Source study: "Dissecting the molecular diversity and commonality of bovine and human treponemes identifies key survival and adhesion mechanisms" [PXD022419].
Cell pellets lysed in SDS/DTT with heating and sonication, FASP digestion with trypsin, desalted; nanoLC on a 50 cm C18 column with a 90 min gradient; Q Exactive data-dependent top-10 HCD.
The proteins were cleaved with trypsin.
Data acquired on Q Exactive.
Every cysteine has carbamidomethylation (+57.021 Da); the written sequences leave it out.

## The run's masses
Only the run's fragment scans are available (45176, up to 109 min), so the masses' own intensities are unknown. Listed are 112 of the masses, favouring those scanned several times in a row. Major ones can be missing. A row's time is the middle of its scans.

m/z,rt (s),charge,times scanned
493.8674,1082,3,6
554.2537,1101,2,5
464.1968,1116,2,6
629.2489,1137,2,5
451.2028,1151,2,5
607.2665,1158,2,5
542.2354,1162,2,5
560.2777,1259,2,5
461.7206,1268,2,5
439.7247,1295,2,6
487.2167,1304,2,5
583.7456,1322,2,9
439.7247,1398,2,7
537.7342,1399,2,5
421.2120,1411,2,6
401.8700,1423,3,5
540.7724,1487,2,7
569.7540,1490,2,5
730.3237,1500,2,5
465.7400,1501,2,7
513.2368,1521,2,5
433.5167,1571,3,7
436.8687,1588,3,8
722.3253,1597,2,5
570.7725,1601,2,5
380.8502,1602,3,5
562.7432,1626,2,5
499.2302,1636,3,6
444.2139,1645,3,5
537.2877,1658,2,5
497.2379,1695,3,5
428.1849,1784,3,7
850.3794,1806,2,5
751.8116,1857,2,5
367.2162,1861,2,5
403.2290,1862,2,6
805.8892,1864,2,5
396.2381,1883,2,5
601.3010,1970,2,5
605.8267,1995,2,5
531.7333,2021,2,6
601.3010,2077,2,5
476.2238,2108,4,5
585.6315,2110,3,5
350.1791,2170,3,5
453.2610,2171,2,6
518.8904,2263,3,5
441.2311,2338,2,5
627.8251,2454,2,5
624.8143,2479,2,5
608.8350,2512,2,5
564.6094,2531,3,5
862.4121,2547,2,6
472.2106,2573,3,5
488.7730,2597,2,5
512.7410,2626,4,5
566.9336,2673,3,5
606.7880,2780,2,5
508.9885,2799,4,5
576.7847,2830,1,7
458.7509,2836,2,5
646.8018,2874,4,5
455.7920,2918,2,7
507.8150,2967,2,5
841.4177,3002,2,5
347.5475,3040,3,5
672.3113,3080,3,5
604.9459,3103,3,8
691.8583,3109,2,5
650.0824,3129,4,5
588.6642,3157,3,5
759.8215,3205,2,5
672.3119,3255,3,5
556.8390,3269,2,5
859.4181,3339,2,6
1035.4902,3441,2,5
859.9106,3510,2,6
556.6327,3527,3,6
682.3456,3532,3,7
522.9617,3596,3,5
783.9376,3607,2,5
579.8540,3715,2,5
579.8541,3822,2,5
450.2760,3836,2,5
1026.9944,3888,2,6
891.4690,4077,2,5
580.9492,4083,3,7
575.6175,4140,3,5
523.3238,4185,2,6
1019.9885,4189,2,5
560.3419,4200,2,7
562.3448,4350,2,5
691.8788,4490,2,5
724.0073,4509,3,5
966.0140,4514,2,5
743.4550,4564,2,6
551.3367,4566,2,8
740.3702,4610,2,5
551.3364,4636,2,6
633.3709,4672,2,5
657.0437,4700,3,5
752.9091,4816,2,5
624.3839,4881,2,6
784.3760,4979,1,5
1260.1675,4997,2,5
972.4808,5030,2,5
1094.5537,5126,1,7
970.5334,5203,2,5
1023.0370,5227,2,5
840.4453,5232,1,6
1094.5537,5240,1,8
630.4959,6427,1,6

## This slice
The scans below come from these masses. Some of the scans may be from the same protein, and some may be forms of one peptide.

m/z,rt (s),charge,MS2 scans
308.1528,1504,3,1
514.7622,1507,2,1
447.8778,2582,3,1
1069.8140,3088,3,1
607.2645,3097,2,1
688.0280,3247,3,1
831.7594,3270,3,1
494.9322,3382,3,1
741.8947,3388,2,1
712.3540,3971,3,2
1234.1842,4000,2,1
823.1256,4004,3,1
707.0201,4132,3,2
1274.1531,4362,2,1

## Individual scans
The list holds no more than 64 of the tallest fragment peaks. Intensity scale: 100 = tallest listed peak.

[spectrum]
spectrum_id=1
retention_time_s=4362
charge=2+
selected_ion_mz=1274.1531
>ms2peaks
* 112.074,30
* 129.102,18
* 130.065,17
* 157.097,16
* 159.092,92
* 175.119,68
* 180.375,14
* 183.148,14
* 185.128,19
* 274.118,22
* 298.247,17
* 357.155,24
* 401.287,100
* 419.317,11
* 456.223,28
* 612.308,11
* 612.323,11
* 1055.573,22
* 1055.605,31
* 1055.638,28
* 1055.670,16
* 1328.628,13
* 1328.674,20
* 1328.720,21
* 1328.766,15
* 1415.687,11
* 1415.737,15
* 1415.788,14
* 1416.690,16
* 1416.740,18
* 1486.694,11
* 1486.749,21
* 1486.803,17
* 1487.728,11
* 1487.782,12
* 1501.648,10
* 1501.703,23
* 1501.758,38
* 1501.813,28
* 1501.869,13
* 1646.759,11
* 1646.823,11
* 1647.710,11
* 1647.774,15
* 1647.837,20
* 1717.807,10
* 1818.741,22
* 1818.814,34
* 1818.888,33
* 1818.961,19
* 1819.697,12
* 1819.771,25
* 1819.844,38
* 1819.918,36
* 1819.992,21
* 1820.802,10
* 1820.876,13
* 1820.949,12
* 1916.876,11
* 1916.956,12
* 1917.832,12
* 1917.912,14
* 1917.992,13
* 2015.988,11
Peptide: GVSWTVVTACASGTDALGNALDIIR, 90%
Protein: 3-oxoacyl-[acyl-carrier-protein] synthase 2 (fabF, S6A152, Treponema pedis)
Labelled peaks: 129.102 a2; 157.097 b2; 159.092 Imm-W; 175.119 y1; 401.287 y3; 612.308 b6-H2O; 1055.605 y10; 1328.720 y13; 1415.737 y14; 1416.740 y14+i; 1486.803 y15; 1646.823 y16; 1647.837 y16+i; 1818.888 y18; 1917.992 y19

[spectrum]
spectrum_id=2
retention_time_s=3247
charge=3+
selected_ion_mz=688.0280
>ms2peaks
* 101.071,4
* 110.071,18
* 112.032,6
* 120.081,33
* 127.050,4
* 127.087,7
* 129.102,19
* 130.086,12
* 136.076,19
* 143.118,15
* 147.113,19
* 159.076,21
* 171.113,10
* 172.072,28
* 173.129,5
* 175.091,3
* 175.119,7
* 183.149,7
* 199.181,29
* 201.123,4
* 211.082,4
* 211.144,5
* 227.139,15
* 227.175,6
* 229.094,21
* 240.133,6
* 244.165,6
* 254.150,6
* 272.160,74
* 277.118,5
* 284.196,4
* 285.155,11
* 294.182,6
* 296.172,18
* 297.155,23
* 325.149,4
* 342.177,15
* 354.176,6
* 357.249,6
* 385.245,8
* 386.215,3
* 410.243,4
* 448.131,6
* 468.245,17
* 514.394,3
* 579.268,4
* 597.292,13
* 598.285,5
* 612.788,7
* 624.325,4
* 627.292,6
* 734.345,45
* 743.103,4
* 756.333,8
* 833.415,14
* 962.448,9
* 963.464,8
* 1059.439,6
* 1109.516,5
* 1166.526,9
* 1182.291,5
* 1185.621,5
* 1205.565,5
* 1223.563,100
Peptide: TGIILGNGIGGFEVHESSFK, 99%
Protein: 3-oxoacyl-[acyl-carrier-protein] synthase 2 (fabF, S6A152, Treponema pedis)
Labelled peaks: 110.071 Imm-H; 120.081 Imm-F; 129.102 y1-H2O; 130.086 y1-NH3; 143.118 int GI-CO; 147.113 y1; 159.076 b2; 171.113 int GI; 172.072 int GN; 199.181 int II-CO; 227.175 int II; 229.094 int GNG; 244.165 a3; 254.150 b3-H2O; 272.160 b3; 277.118 int FE; 284.196 int GII; 285.155 int LGN; 294.182 y2; 342.177 int LGNG; 357.249 a4; 385.245 b4; 468.245 y4; 579.268 y5-H2O; 597.292 y5; 734.345 y6; 833.415 y7; 962.448 y8; 1109.516 y9; 1205.565 y11-H2O; 1223.563 y11

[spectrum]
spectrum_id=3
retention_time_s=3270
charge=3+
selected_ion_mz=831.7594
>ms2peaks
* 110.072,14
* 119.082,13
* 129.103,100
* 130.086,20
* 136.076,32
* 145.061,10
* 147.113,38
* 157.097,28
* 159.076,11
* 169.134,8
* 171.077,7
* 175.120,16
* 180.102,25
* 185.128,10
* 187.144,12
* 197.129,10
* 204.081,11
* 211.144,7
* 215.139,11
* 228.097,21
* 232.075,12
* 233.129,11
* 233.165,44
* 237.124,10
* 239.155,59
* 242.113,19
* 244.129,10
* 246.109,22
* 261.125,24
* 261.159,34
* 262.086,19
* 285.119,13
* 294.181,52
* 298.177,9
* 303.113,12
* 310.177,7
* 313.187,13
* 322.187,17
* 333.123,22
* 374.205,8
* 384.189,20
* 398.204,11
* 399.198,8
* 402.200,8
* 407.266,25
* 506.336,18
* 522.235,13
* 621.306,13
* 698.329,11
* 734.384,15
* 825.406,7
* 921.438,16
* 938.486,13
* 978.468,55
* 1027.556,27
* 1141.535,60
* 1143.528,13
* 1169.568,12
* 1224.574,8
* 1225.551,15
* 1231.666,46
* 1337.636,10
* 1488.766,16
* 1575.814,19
Peptide: GVSGTITCAASGSLGFGGHNGVVIFK, 90%
Protein: 3-oxoacyl-[acyl-carrier-protein] synthase 2 (fabF, S6A152, Treponema pedis)
Labelled peaks: 110.072 Imm-H; 129.103 a2; 130.086 y1-NH3; 147.113 y1; 157.097 b2; 228.097 int SGT-H2O; 244.129 b3; 246.109 int SGT; 294.181 y2; 303.113 int CAA; 333.123 int TCA; 374.205 a5; 384.189 b5-H2O; 402.200 b5; 407.266 y3; 506.336 y4; 1027.556 y10; 1231.666 y12; 1575.814 y16

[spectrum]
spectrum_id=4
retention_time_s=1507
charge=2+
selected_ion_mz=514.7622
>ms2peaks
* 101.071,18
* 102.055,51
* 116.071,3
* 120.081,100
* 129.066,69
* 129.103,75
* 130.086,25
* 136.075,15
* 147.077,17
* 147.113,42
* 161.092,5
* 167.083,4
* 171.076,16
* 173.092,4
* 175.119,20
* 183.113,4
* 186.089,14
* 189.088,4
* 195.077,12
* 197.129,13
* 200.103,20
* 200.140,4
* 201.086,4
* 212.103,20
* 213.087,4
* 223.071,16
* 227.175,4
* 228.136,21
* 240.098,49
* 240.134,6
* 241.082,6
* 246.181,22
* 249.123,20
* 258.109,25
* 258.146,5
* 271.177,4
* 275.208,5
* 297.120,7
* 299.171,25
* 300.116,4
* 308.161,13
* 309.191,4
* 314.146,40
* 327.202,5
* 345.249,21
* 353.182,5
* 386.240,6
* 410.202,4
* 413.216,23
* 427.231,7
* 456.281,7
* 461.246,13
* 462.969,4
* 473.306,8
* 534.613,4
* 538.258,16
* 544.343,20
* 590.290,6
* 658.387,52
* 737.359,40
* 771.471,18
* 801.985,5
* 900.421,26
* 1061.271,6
Peptide: KYFEAGSAR, 99%
Protein: 3-oxoacyl-[acyl-carrier-protein] synthase 2 (fabF, S6A152, Treponema pedis)
Labelled peaks: 102.055 Imm-E; 120.081 Imm-F; 136.075 Imm-Y; 175.119 y1; 461.246 y5; 590.290 y6; 737.359 y7; 900.421 y8
Probably co-isolated: EQINAQVVK [z=2] - 147.113 y1; 246.181 y2; 258.109 b2; 345.249 y3; 473.306 y4; 544.343 y5; 658.387 y6; 771.471 y7

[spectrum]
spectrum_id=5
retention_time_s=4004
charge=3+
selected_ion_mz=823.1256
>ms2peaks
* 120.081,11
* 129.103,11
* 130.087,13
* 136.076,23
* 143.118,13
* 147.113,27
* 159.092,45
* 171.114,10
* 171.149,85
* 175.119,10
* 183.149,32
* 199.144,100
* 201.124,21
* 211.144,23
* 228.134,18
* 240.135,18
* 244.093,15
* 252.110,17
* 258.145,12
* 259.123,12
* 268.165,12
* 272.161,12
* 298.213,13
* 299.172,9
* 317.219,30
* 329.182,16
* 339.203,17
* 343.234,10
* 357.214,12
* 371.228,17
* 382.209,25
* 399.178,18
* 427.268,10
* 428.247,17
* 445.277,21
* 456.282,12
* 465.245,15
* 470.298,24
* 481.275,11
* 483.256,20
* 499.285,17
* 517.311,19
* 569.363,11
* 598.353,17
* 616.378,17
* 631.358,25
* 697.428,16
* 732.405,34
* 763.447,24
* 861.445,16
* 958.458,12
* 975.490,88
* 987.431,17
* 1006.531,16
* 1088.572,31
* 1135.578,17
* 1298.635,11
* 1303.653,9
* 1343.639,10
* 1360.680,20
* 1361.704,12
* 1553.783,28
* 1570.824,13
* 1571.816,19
Peptide: VVVTGIGAVTPLGNTLNETWQGIK, 99%
Protein: 3-oxoacyl-[acyl-carrier-protein] synthase 2 (fabF, S6A152, Treponema pedis)
Labelled peaks: 129.103 y1-H2O; 130.087 y1-NH3; 143.118 int GI-CO; 147.113 y1; 159.092 Imm-W; 171.114 int GI; 171.149 a2; 183.149 int PL-CO; 199.144 b2; 201.124 int VT; 211.144 int PL; 228.134 int LN; 240.135 int VTG-H2O; 244.093 int NE; 258.145 int VTG; 268.165 int PLG; 272.161 int TGI; 298.213 b3; 299.172 int QGI; 317.219 y3; 329.182 int NTL; 357.214 int VVTG; 371.228 int VTGI; 382.209 int PLGN; 427.268 y4-H2O; 428.247 y4-NH3; 445.277 y4; 456.282 b5; 483.256 int PLGNT; 569.363 b6; 631.358 y5; 697.428 b8; 732.405 y6; 861.445 y7; 958.458 y8-NH3; 975.490 y8; 1088.572 y9; 1303.653 y11; 1360.680 y12; 1553.783 y14-NH3; 1570.824 y14; 1571.816 y14+i

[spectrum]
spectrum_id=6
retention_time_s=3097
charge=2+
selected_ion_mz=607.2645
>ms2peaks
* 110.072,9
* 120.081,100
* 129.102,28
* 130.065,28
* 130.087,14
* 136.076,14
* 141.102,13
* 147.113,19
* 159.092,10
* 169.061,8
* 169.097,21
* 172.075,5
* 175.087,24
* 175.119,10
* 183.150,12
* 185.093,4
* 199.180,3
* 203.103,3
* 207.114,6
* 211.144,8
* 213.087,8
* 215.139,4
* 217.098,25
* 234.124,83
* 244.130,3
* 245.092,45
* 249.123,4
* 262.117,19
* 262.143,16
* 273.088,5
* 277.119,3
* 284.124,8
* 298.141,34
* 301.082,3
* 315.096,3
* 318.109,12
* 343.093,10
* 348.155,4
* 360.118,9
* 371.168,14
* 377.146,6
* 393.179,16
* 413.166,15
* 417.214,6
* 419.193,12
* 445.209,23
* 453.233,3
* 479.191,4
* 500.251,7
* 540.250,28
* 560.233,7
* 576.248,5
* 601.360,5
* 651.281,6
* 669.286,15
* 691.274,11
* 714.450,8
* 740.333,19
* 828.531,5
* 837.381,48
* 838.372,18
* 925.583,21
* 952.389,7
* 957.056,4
Peptide: NFDPAEFMDK, 99%
Protein: 3-oxoacyl-[acyl-carrier-protein] synthase 2 (fabF, S6A152, Treponema pedis)
Labelled peaks: 120.081 Imm-F; 129.102 y1-H2O; 130.087 y1-NH3; 141.102 int PA-CO; 147.113 y1; 169.097 int PA; 185.093 int DP-CO; 213.087 int DP; 234.124 a2; 244.130 y2-H2O; 245.092 b2-NH3; 249.123 int EF-CO; 262.117 b2; 262.143 y2; 277.119 int EF; 284.124 int DPA; 298.141 int PAE; 348.155 int AEF; 360.118 b3-NH3; 377.146 b3; 393.179 y3; 413.166 int DPAE; 419.193 y7^2; 445.209 int PAEF; 540.250 y4; 576.248 int PAEFM; 651.281 y5-H2O; 669.286 y5; 691.274 int PAEFMD; 740.333 y6; 837.381 y7; 952.389 b8

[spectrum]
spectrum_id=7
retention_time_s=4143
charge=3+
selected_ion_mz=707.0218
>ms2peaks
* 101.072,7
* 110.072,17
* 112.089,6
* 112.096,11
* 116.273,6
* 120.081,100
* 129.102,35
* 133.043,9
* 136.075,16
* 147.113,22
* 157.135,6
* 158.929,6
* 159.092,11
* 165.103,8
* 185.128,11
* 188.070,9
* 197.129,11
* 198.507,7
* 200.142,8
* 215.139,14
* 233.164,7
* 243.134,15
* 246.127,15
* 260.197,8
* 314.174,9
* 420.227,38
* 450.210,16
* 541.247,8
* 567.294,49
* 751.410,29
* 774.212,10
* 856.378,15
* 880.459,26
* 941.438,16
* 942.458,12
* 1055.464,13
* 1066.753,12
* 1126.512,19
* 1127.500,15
Peptide: SMIGHCLGAAGALEAIFCIK, 90%
Protein: 3-oxoacyl-[acyl-carrier-protein] synthase 2 (fabF, S6A152, Treponema pedis)
Labelled peaks: 110.072 Imm-H; 120.081 Imm-F; 129.102 y1-H2O; 133.043 Imm-C(cam); 147.113 y1; 157.135 int AL-CO; 185.128 int AL; 215.139 int LE-CO; 243.134 int LE; 260.197 y2; 420.227 y3; 567.294 y4; 751.410 y6; 856.378 b8; 880.459 y7; 1055.464 b11; 1126.512 b12

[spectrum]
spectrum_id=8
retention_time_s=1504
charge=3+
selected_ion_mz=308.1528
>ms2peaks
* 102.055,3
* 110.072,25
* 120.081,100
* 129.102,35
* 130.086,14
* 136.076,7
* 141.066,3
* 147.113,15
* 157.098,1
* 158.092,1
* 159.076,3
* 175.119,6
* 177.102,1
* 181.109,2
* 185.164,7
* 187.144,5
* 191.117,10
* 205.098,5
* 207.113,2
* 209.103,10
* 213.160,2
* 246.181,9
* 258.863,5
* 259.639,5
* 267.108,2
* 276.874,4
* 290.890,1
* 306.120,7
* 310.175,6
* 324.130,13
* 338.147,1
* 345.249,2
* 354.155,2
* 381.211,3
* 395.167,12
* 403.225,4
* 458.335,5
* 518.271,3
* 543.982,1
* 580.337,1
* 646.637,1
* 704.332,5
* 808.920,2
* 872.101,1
Peptide: AFGEHAYK, 99%
Protein: 3-oxoacyl-[acyl-carrier-protein] synthase 2 (fabF, S6A152, Treponema pedis)
Labelled peaks: 102.055 Imm-E; 110.072 Imm-H; 120.081 Imm-F; 129.102 y1-H2O; 130.086 y1-NH3; 136.076 Imm-Y; 147.113 y1; 177.102 int FG-CO; 181.109 int HA-CO; 191.117 a2; 205.098 int FG; 209.103 int HA; 259.639 y4^2; 267.108 int EH; 306.120 int GEH-H2O; 310.175 y2; 324.130 int GEH; 338.147 int EHA; 381.211 y3; 395.167 int GEHA; 518.271 y4; 704.332 y6

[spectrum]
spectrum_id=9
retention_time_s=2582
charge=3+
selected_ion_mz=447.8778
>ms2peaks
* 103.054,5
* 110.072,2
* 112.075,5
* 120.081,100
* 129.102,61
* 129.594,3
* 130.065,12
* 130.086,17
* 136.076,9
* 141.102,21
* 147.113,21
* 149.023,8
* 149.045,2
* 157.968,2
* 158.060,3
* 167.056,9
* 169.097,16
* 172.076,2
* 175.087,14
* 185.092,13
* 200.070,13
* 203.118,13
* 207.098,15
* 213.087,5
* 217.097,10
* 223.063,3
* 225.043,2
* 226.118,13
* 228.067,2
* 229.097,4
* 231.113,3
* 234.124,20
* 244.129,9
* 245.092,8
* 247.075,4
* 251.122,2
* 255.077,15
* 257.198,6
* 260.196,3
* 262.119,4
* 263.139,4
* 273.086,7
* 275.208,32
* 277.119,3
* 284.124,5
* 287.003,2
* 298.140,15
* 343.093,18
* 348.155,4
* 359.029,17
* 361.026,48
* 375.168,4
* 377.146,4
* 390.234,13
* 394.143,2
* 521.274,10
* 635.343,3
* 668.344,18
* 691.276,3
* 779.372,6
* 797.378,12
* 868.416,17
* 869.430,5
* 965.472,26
Against scan 6, this peptide measures about 128.10 Da heavier. Shared peaks include that scan's b2, b3 and y1. Shifted by that mass: that scan's y2 to 390.234 (y3 here), y3 to 521.274 (y4 here), y4 to 668.344 (y5 here), y5 to 797.378 (y6 here), y6 to 868.416 (y7 here).
Peptide: NFDPAEFMDKK, 99%
Protein: 3-oxoacyl-[acyl-carrier-protein] synthase 2 (fabF, S6A152, Treponema pedis)
Labelled peaks: 120.081 Imm-F; 129.102 y1-H2O; 129.594 y2-NH3^2; 130.086 y1-NH3; 141.102 int PA-CO; 147.113 y1; 169.097 int PA; 185.092 int DP-CO; 213.087 int DP; 234.124 a2; 244.129 int DK; 245.092 b2-NH3; 247.075 int MD; 257.198 y2-H2O; 262.119 b2; 275.208 y2; 277.119 int EF; 284.124 int DPA; 298.140 int PAE; 348.155 int AEF; 375.168 int MDK; 377.146 b3; 390.234 y3; 394.143 int FMD; 521.274 y4; 668.344 y5; 691.276 int PAEFMD; 779.372 y6-H2O; 797.378 y6; 868.416 y7; 965.472 y8

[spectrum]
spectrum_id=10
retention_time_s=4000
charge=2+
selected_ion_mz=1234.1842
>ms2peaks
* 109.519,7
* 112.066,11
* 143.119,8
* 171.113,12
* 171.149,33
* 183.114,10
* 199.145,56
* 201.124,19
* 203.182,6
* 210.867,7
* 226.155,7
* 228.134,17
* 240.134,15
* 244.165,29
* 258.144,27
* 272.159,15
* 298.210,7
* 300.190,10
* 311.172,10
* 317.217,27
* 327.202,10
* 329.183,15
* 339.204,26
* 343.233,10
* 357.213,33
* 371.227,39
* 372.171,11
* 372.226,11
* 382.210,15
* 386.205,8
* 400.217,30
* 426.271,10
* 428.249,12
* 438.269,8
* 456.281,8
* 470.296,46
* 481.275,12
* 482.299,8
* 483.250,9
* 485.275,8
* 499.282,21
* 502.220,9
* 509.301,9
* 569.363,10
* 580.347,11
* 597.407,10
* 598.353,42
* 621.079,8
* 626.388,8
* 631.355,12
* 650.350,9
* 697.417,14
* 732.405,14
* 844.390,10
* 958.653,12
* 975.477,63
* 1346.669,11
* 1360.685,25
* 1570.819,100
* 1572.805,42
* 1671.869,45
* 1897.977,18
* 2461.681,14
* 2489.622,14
The same neutral mass as scan 5, in a different charge state and at about the same time. The peaks in common include that scan's b6, b8, y3, y5, y6, y8, y12 and y14.
Peptide: VVVTGIGAVTPLGNTLNETWQGIK, 99%
Protein: 3-oxoacyl-[acyl-carrier-protein] synthase 2 (fabF, S6A152, Treponema pedis)
Labelled peaks: 171.149 a2; 199.145 b2; 228.134 int GIG; 240.134 int VTG-H2O; 258.144 int VTG; 272.159 int TGI; 298.210 b3; 300.190 y3-NH3; 311.172 int NTL-H2O; 317.217 y3; 329.183 int NTL; 357.213 int VVTG; 371.227 int VTGI; 382.210 int PLGN; 386.205 int LGNT; 428.249 y4-NH3; 438.269 b5-H2O; 456.281 b5; 569.363 b6; 626.388 b7; 631.355 y5; 697.417 b8; 732.405 y6; 975.477 y8; 1360.685 y12; 1570.819 y14; 1671.869 y15

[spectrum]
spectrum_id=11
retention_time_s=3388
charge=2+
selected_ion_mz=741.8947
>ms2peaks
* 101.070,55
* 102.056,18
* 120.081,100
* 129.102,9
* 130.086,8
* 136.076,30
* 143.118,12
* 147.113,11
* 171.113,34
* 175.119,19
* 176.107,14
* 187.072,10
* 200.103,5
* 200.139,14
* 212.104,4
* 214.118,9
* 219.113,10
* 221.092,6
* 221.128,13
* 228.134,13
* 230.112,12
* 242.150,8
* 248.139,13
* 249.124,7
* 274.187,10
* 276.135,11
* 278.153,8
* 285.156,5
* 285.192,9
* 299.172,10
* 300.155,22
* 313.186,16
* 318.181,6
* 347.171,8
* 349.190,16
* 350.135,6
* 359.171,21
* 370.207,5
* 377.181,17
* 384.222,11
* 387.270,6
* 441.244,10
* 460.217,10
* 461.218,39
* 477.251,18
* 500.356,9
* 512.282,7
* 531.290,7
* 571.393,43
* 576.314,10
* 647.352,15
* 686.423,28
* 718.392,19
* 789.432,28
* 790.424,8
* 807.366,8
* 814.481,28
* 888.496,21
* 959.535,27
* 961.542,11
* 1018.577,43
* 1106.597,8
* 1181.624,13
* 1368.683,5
Peptide: FTQFAVAAAVQAMK, 99%
Protein: 3-oxoacyl-[acyl-carrier-protein] synthase 2 (fabF, S6A152, Treponema pedis)
Labelled peaks: 101.070 Imm-Q; 120.081 Imm-F; 129.102 y1-H2O; 130.086 y1-NH3; 147.113 y1; 214.118 int AAA; 221.128 a2; 242.150 int AVA; 249.124 b2; 278.153 y2; 299.172 int AVQ; 313.186 int AVAA; 318.181 int FAV; 347.171 int QFA; 349.190 y3; 359.171 b3-H2O; 370.207 int AAVQ; 377.181 b3; 460.217 y4-NH3; 477.251 y4; 576.314 y5; 647.352 y6; 718.392 y7; 789.432 y8; 888.496 y9; 959.535 y10; 1106.597 y11
Probably co-isolated: LGEYGFQNALIVR [z=2] - 171.113 b2; 175.119 y1; 274.187 y2; 300.155 b3; 387.270 y3; 500.356 y4; 571.393 y5

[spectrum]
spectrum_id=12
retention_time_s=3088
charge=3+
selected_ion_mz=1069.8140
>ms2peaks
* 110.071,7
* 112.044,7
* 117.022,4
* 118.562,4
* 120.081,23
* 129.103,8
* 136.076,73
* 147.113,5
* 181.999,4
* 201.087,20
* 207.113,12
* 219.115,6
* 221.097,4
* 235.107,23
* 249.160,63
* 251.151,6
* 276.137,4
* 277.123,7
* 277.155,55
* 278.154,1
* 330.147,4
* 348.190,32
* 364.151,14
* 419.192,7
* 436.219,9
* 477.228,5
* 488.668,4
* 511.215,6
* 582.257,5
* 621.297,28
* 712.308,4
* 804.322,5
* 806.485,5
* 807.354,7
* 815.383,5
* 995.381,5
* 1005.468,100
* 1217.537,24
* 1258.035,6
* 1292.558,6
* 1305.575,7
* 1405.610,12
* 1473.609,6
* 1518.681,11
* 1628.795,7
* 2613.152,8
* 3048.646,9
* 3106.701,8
Peptide: IYAEFAGYGGSSDAYHLTSPDPTGEGGASAMK, 90%
Protein: 3-oxoacyl-[acyl-carrier-protein] synthase 2 (fabF, S6A152, Treponema pedis)
Labelled peaks: 110.071 Imm-H; 120.081 Imm-F; 129.103 y1-H2O; 136.076 Imm-Y; 147.113 y1; 201.087 int AE; 207.113 int YA-CO; 235.107 int YA; 249.160 a2; 277.155 b2; 278.154 y2; 348.190 b3; 419.192 y4-NH3; 436.219 y4; 477.228 b4; 511.215 int YAEF; 621.297 y7; 807.354 y9; 1005.468 y11; 1217.537 y13; 1292.558 y27^2; 1405.610 y15; 1518.681 y16

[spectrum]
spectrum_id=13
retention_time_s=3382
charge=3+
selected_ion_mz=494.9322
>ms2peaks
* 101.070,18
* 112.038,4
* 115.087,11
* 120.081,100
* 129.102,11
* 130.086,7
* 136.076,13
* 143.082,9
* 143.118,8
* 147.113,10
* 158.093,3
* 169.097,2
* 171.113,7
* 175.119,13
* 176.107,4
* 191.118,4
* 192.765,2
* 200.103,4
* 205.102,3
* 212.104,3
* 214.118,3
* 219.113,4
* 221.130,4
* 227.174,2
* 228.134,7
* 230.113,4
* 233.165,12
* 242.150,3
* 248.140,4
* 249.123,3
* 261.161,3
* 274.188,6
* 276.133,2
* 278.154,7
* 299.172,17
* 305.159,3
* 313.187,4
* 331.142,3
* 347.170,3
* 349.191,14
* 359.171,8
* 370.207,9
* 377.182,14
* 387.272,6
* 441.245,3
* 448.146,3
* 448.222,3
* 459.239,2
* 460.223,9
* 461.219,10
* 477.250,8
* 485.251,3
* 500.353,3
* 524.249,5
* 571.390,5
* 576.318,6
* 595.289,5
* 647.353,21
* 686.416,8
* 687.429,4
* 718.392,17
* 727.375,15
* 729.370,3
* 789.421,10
The same neutral mass as scan 11, in a different charge state and at about the same time. Recurring here: scan 11's b3, y1, y2, y3, y4, y5, y6 and y7.
Peptide: FTQFAVAAAVQAMK, 99%
Protein: 3-oxoacyl-[acyl-carrier-protein] synthase 2 (fabF, S6A152, Treponema pedis)
Labelled peaks: 101.070 Imm-Q; 115.087 int AA-CO; 120.081 Imm-F; 129.102 y1-H2O; 130.086 y1-NH3; 143.082 int AA; 143.118 int AV-CO; 147.113 y1; 171.113 int AV; 191.118 int FA-CO; 200.103 int QA; 212.104 int TQ-H2O; 214.118 int AAA; 219.113 int FA; 221.130 a2; 228.134 int VQ; 230.113 int TQ; 242.150 int AVA; 248.140 int QF-CO; 249.123 b2; 276.133 int QF; 278.154 y2; 299.172 int AVQ; 313.187 int AVAA; 331.142 int QAM; 347.170 int QFA; 349.191 y3; 359.171 b3-H2O; 370.207 int AAVQ; 377.182 b3; 448.222 int TQFA; 459.239 y4-H2O; 460.223 y4-NH3; 477.250 y4; 524.249 b4; 576.318 y5; 595.289 b5; 647.353 y6; 718.392 y7

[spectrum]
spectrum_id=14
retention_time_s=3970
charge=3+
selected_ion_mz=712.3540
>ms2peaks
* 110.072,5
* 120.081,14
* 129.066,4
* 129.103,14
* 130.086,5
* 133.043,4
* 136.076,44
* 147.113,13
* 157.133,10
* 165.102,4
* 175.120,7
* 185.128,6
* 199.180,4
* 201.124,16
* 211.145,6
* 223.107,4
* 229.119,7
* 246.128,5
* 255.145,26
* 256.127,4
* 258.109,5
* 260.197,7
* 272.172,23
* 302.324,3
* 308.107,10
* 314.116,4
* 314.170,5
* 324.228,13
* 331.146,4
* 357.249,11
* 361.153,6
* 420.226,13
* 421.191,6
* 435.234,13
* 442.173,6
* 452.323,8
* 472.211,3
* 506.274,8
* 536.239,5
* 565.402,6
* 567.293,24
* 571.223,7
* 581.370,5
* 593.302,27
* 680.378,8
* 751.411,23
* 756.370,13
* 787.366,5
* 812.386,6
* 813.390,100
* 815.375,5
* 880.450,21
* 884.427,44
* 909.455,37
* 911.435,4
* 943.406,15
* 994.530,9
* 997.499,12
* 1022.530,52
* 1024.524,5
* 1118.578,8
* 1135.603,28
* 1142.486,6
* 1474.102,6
Compared with scan 7, the neutral mass is about 16.00 Da heavier. Shared peaks include scan 7's y1, y2, y3, y4, y6 and y7. Moved by the same mass: scan 7's b12 to 1142.486.
Peptide: SM[+15.9949]IGHCLGAAGALEAIFCIK, 95%
Protein: 3-oxoacyl-[acyl-carrier-protein] synthase 2 (fabF, S6A152, Treponema pedis)
Labelled peaks: 110.072 Imm-H; 120.081 Imm-F; 129.103 y1-H2O; 130.086 y1-NH3; 133.043 Imm-C(cam); 147.113 y1; 260.197 y2; 314.170 int ALE; 420.226 y3; 421.191 int IFC; 472.211 b9^2; 536.239 b11^2; 567.293 y4; 680.378 y5; 751.411 y6; 880.450 y7; 943.406 b9; 1024.524 y19^2; 1142.486 b12

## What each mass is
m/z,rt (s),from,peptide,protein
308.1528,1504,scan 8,AFGEHAYK,fabF
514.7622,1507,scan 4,KYFEAGSAR,fabF
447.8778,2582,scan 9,NFDPAEFMDKK,fabF
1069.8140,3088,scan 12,IYAEFAGYGGSSDAYHLTSPDPTGEGGASAMK,fabF
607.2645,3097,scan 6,NFDPAEFMDK,fabF
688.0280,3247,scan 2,TGIILGNGIGGFEVHESSFK,fabF
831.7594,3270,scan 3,GVSGTITCAASGSLGFGGHNGVVIFK,fabF
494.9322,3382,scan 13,FTQFAVAAAVQAMK,fabF
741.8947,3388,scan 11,FTQFAVAAAVQAMK,fabF
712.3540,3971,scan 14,SM[+15.9949]IGHCLGAAGALEAIFCIK,fabF
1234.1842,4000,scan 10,VVVTGIGAVTPLGNTLNETWQGIK,fabF
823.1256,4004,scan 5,VVVTGIGAVTPLGNTLNETWQGIK,fabF
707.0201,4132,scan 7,SMIGHCLGAAGALEAIFCIK,fabF
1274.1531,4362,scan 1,GVSWTVVTACASGTDALGNALDIIR,fabF

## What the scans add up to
- Scans 1, 2, 3, 4, 5, 6, 7, 8, 9, 10, 11, 12, 13 and 14: 11 peptides of 3-oxoacyl-[acyl-carrier-protein] synthase 2 (fabF, S6A152, Treponema pedis). These scans cover residues 8-31, 58-68, 76-89, 103-131, 157-181, 257-288, 325-332, 340-359 and 390-415 of its 417 residues.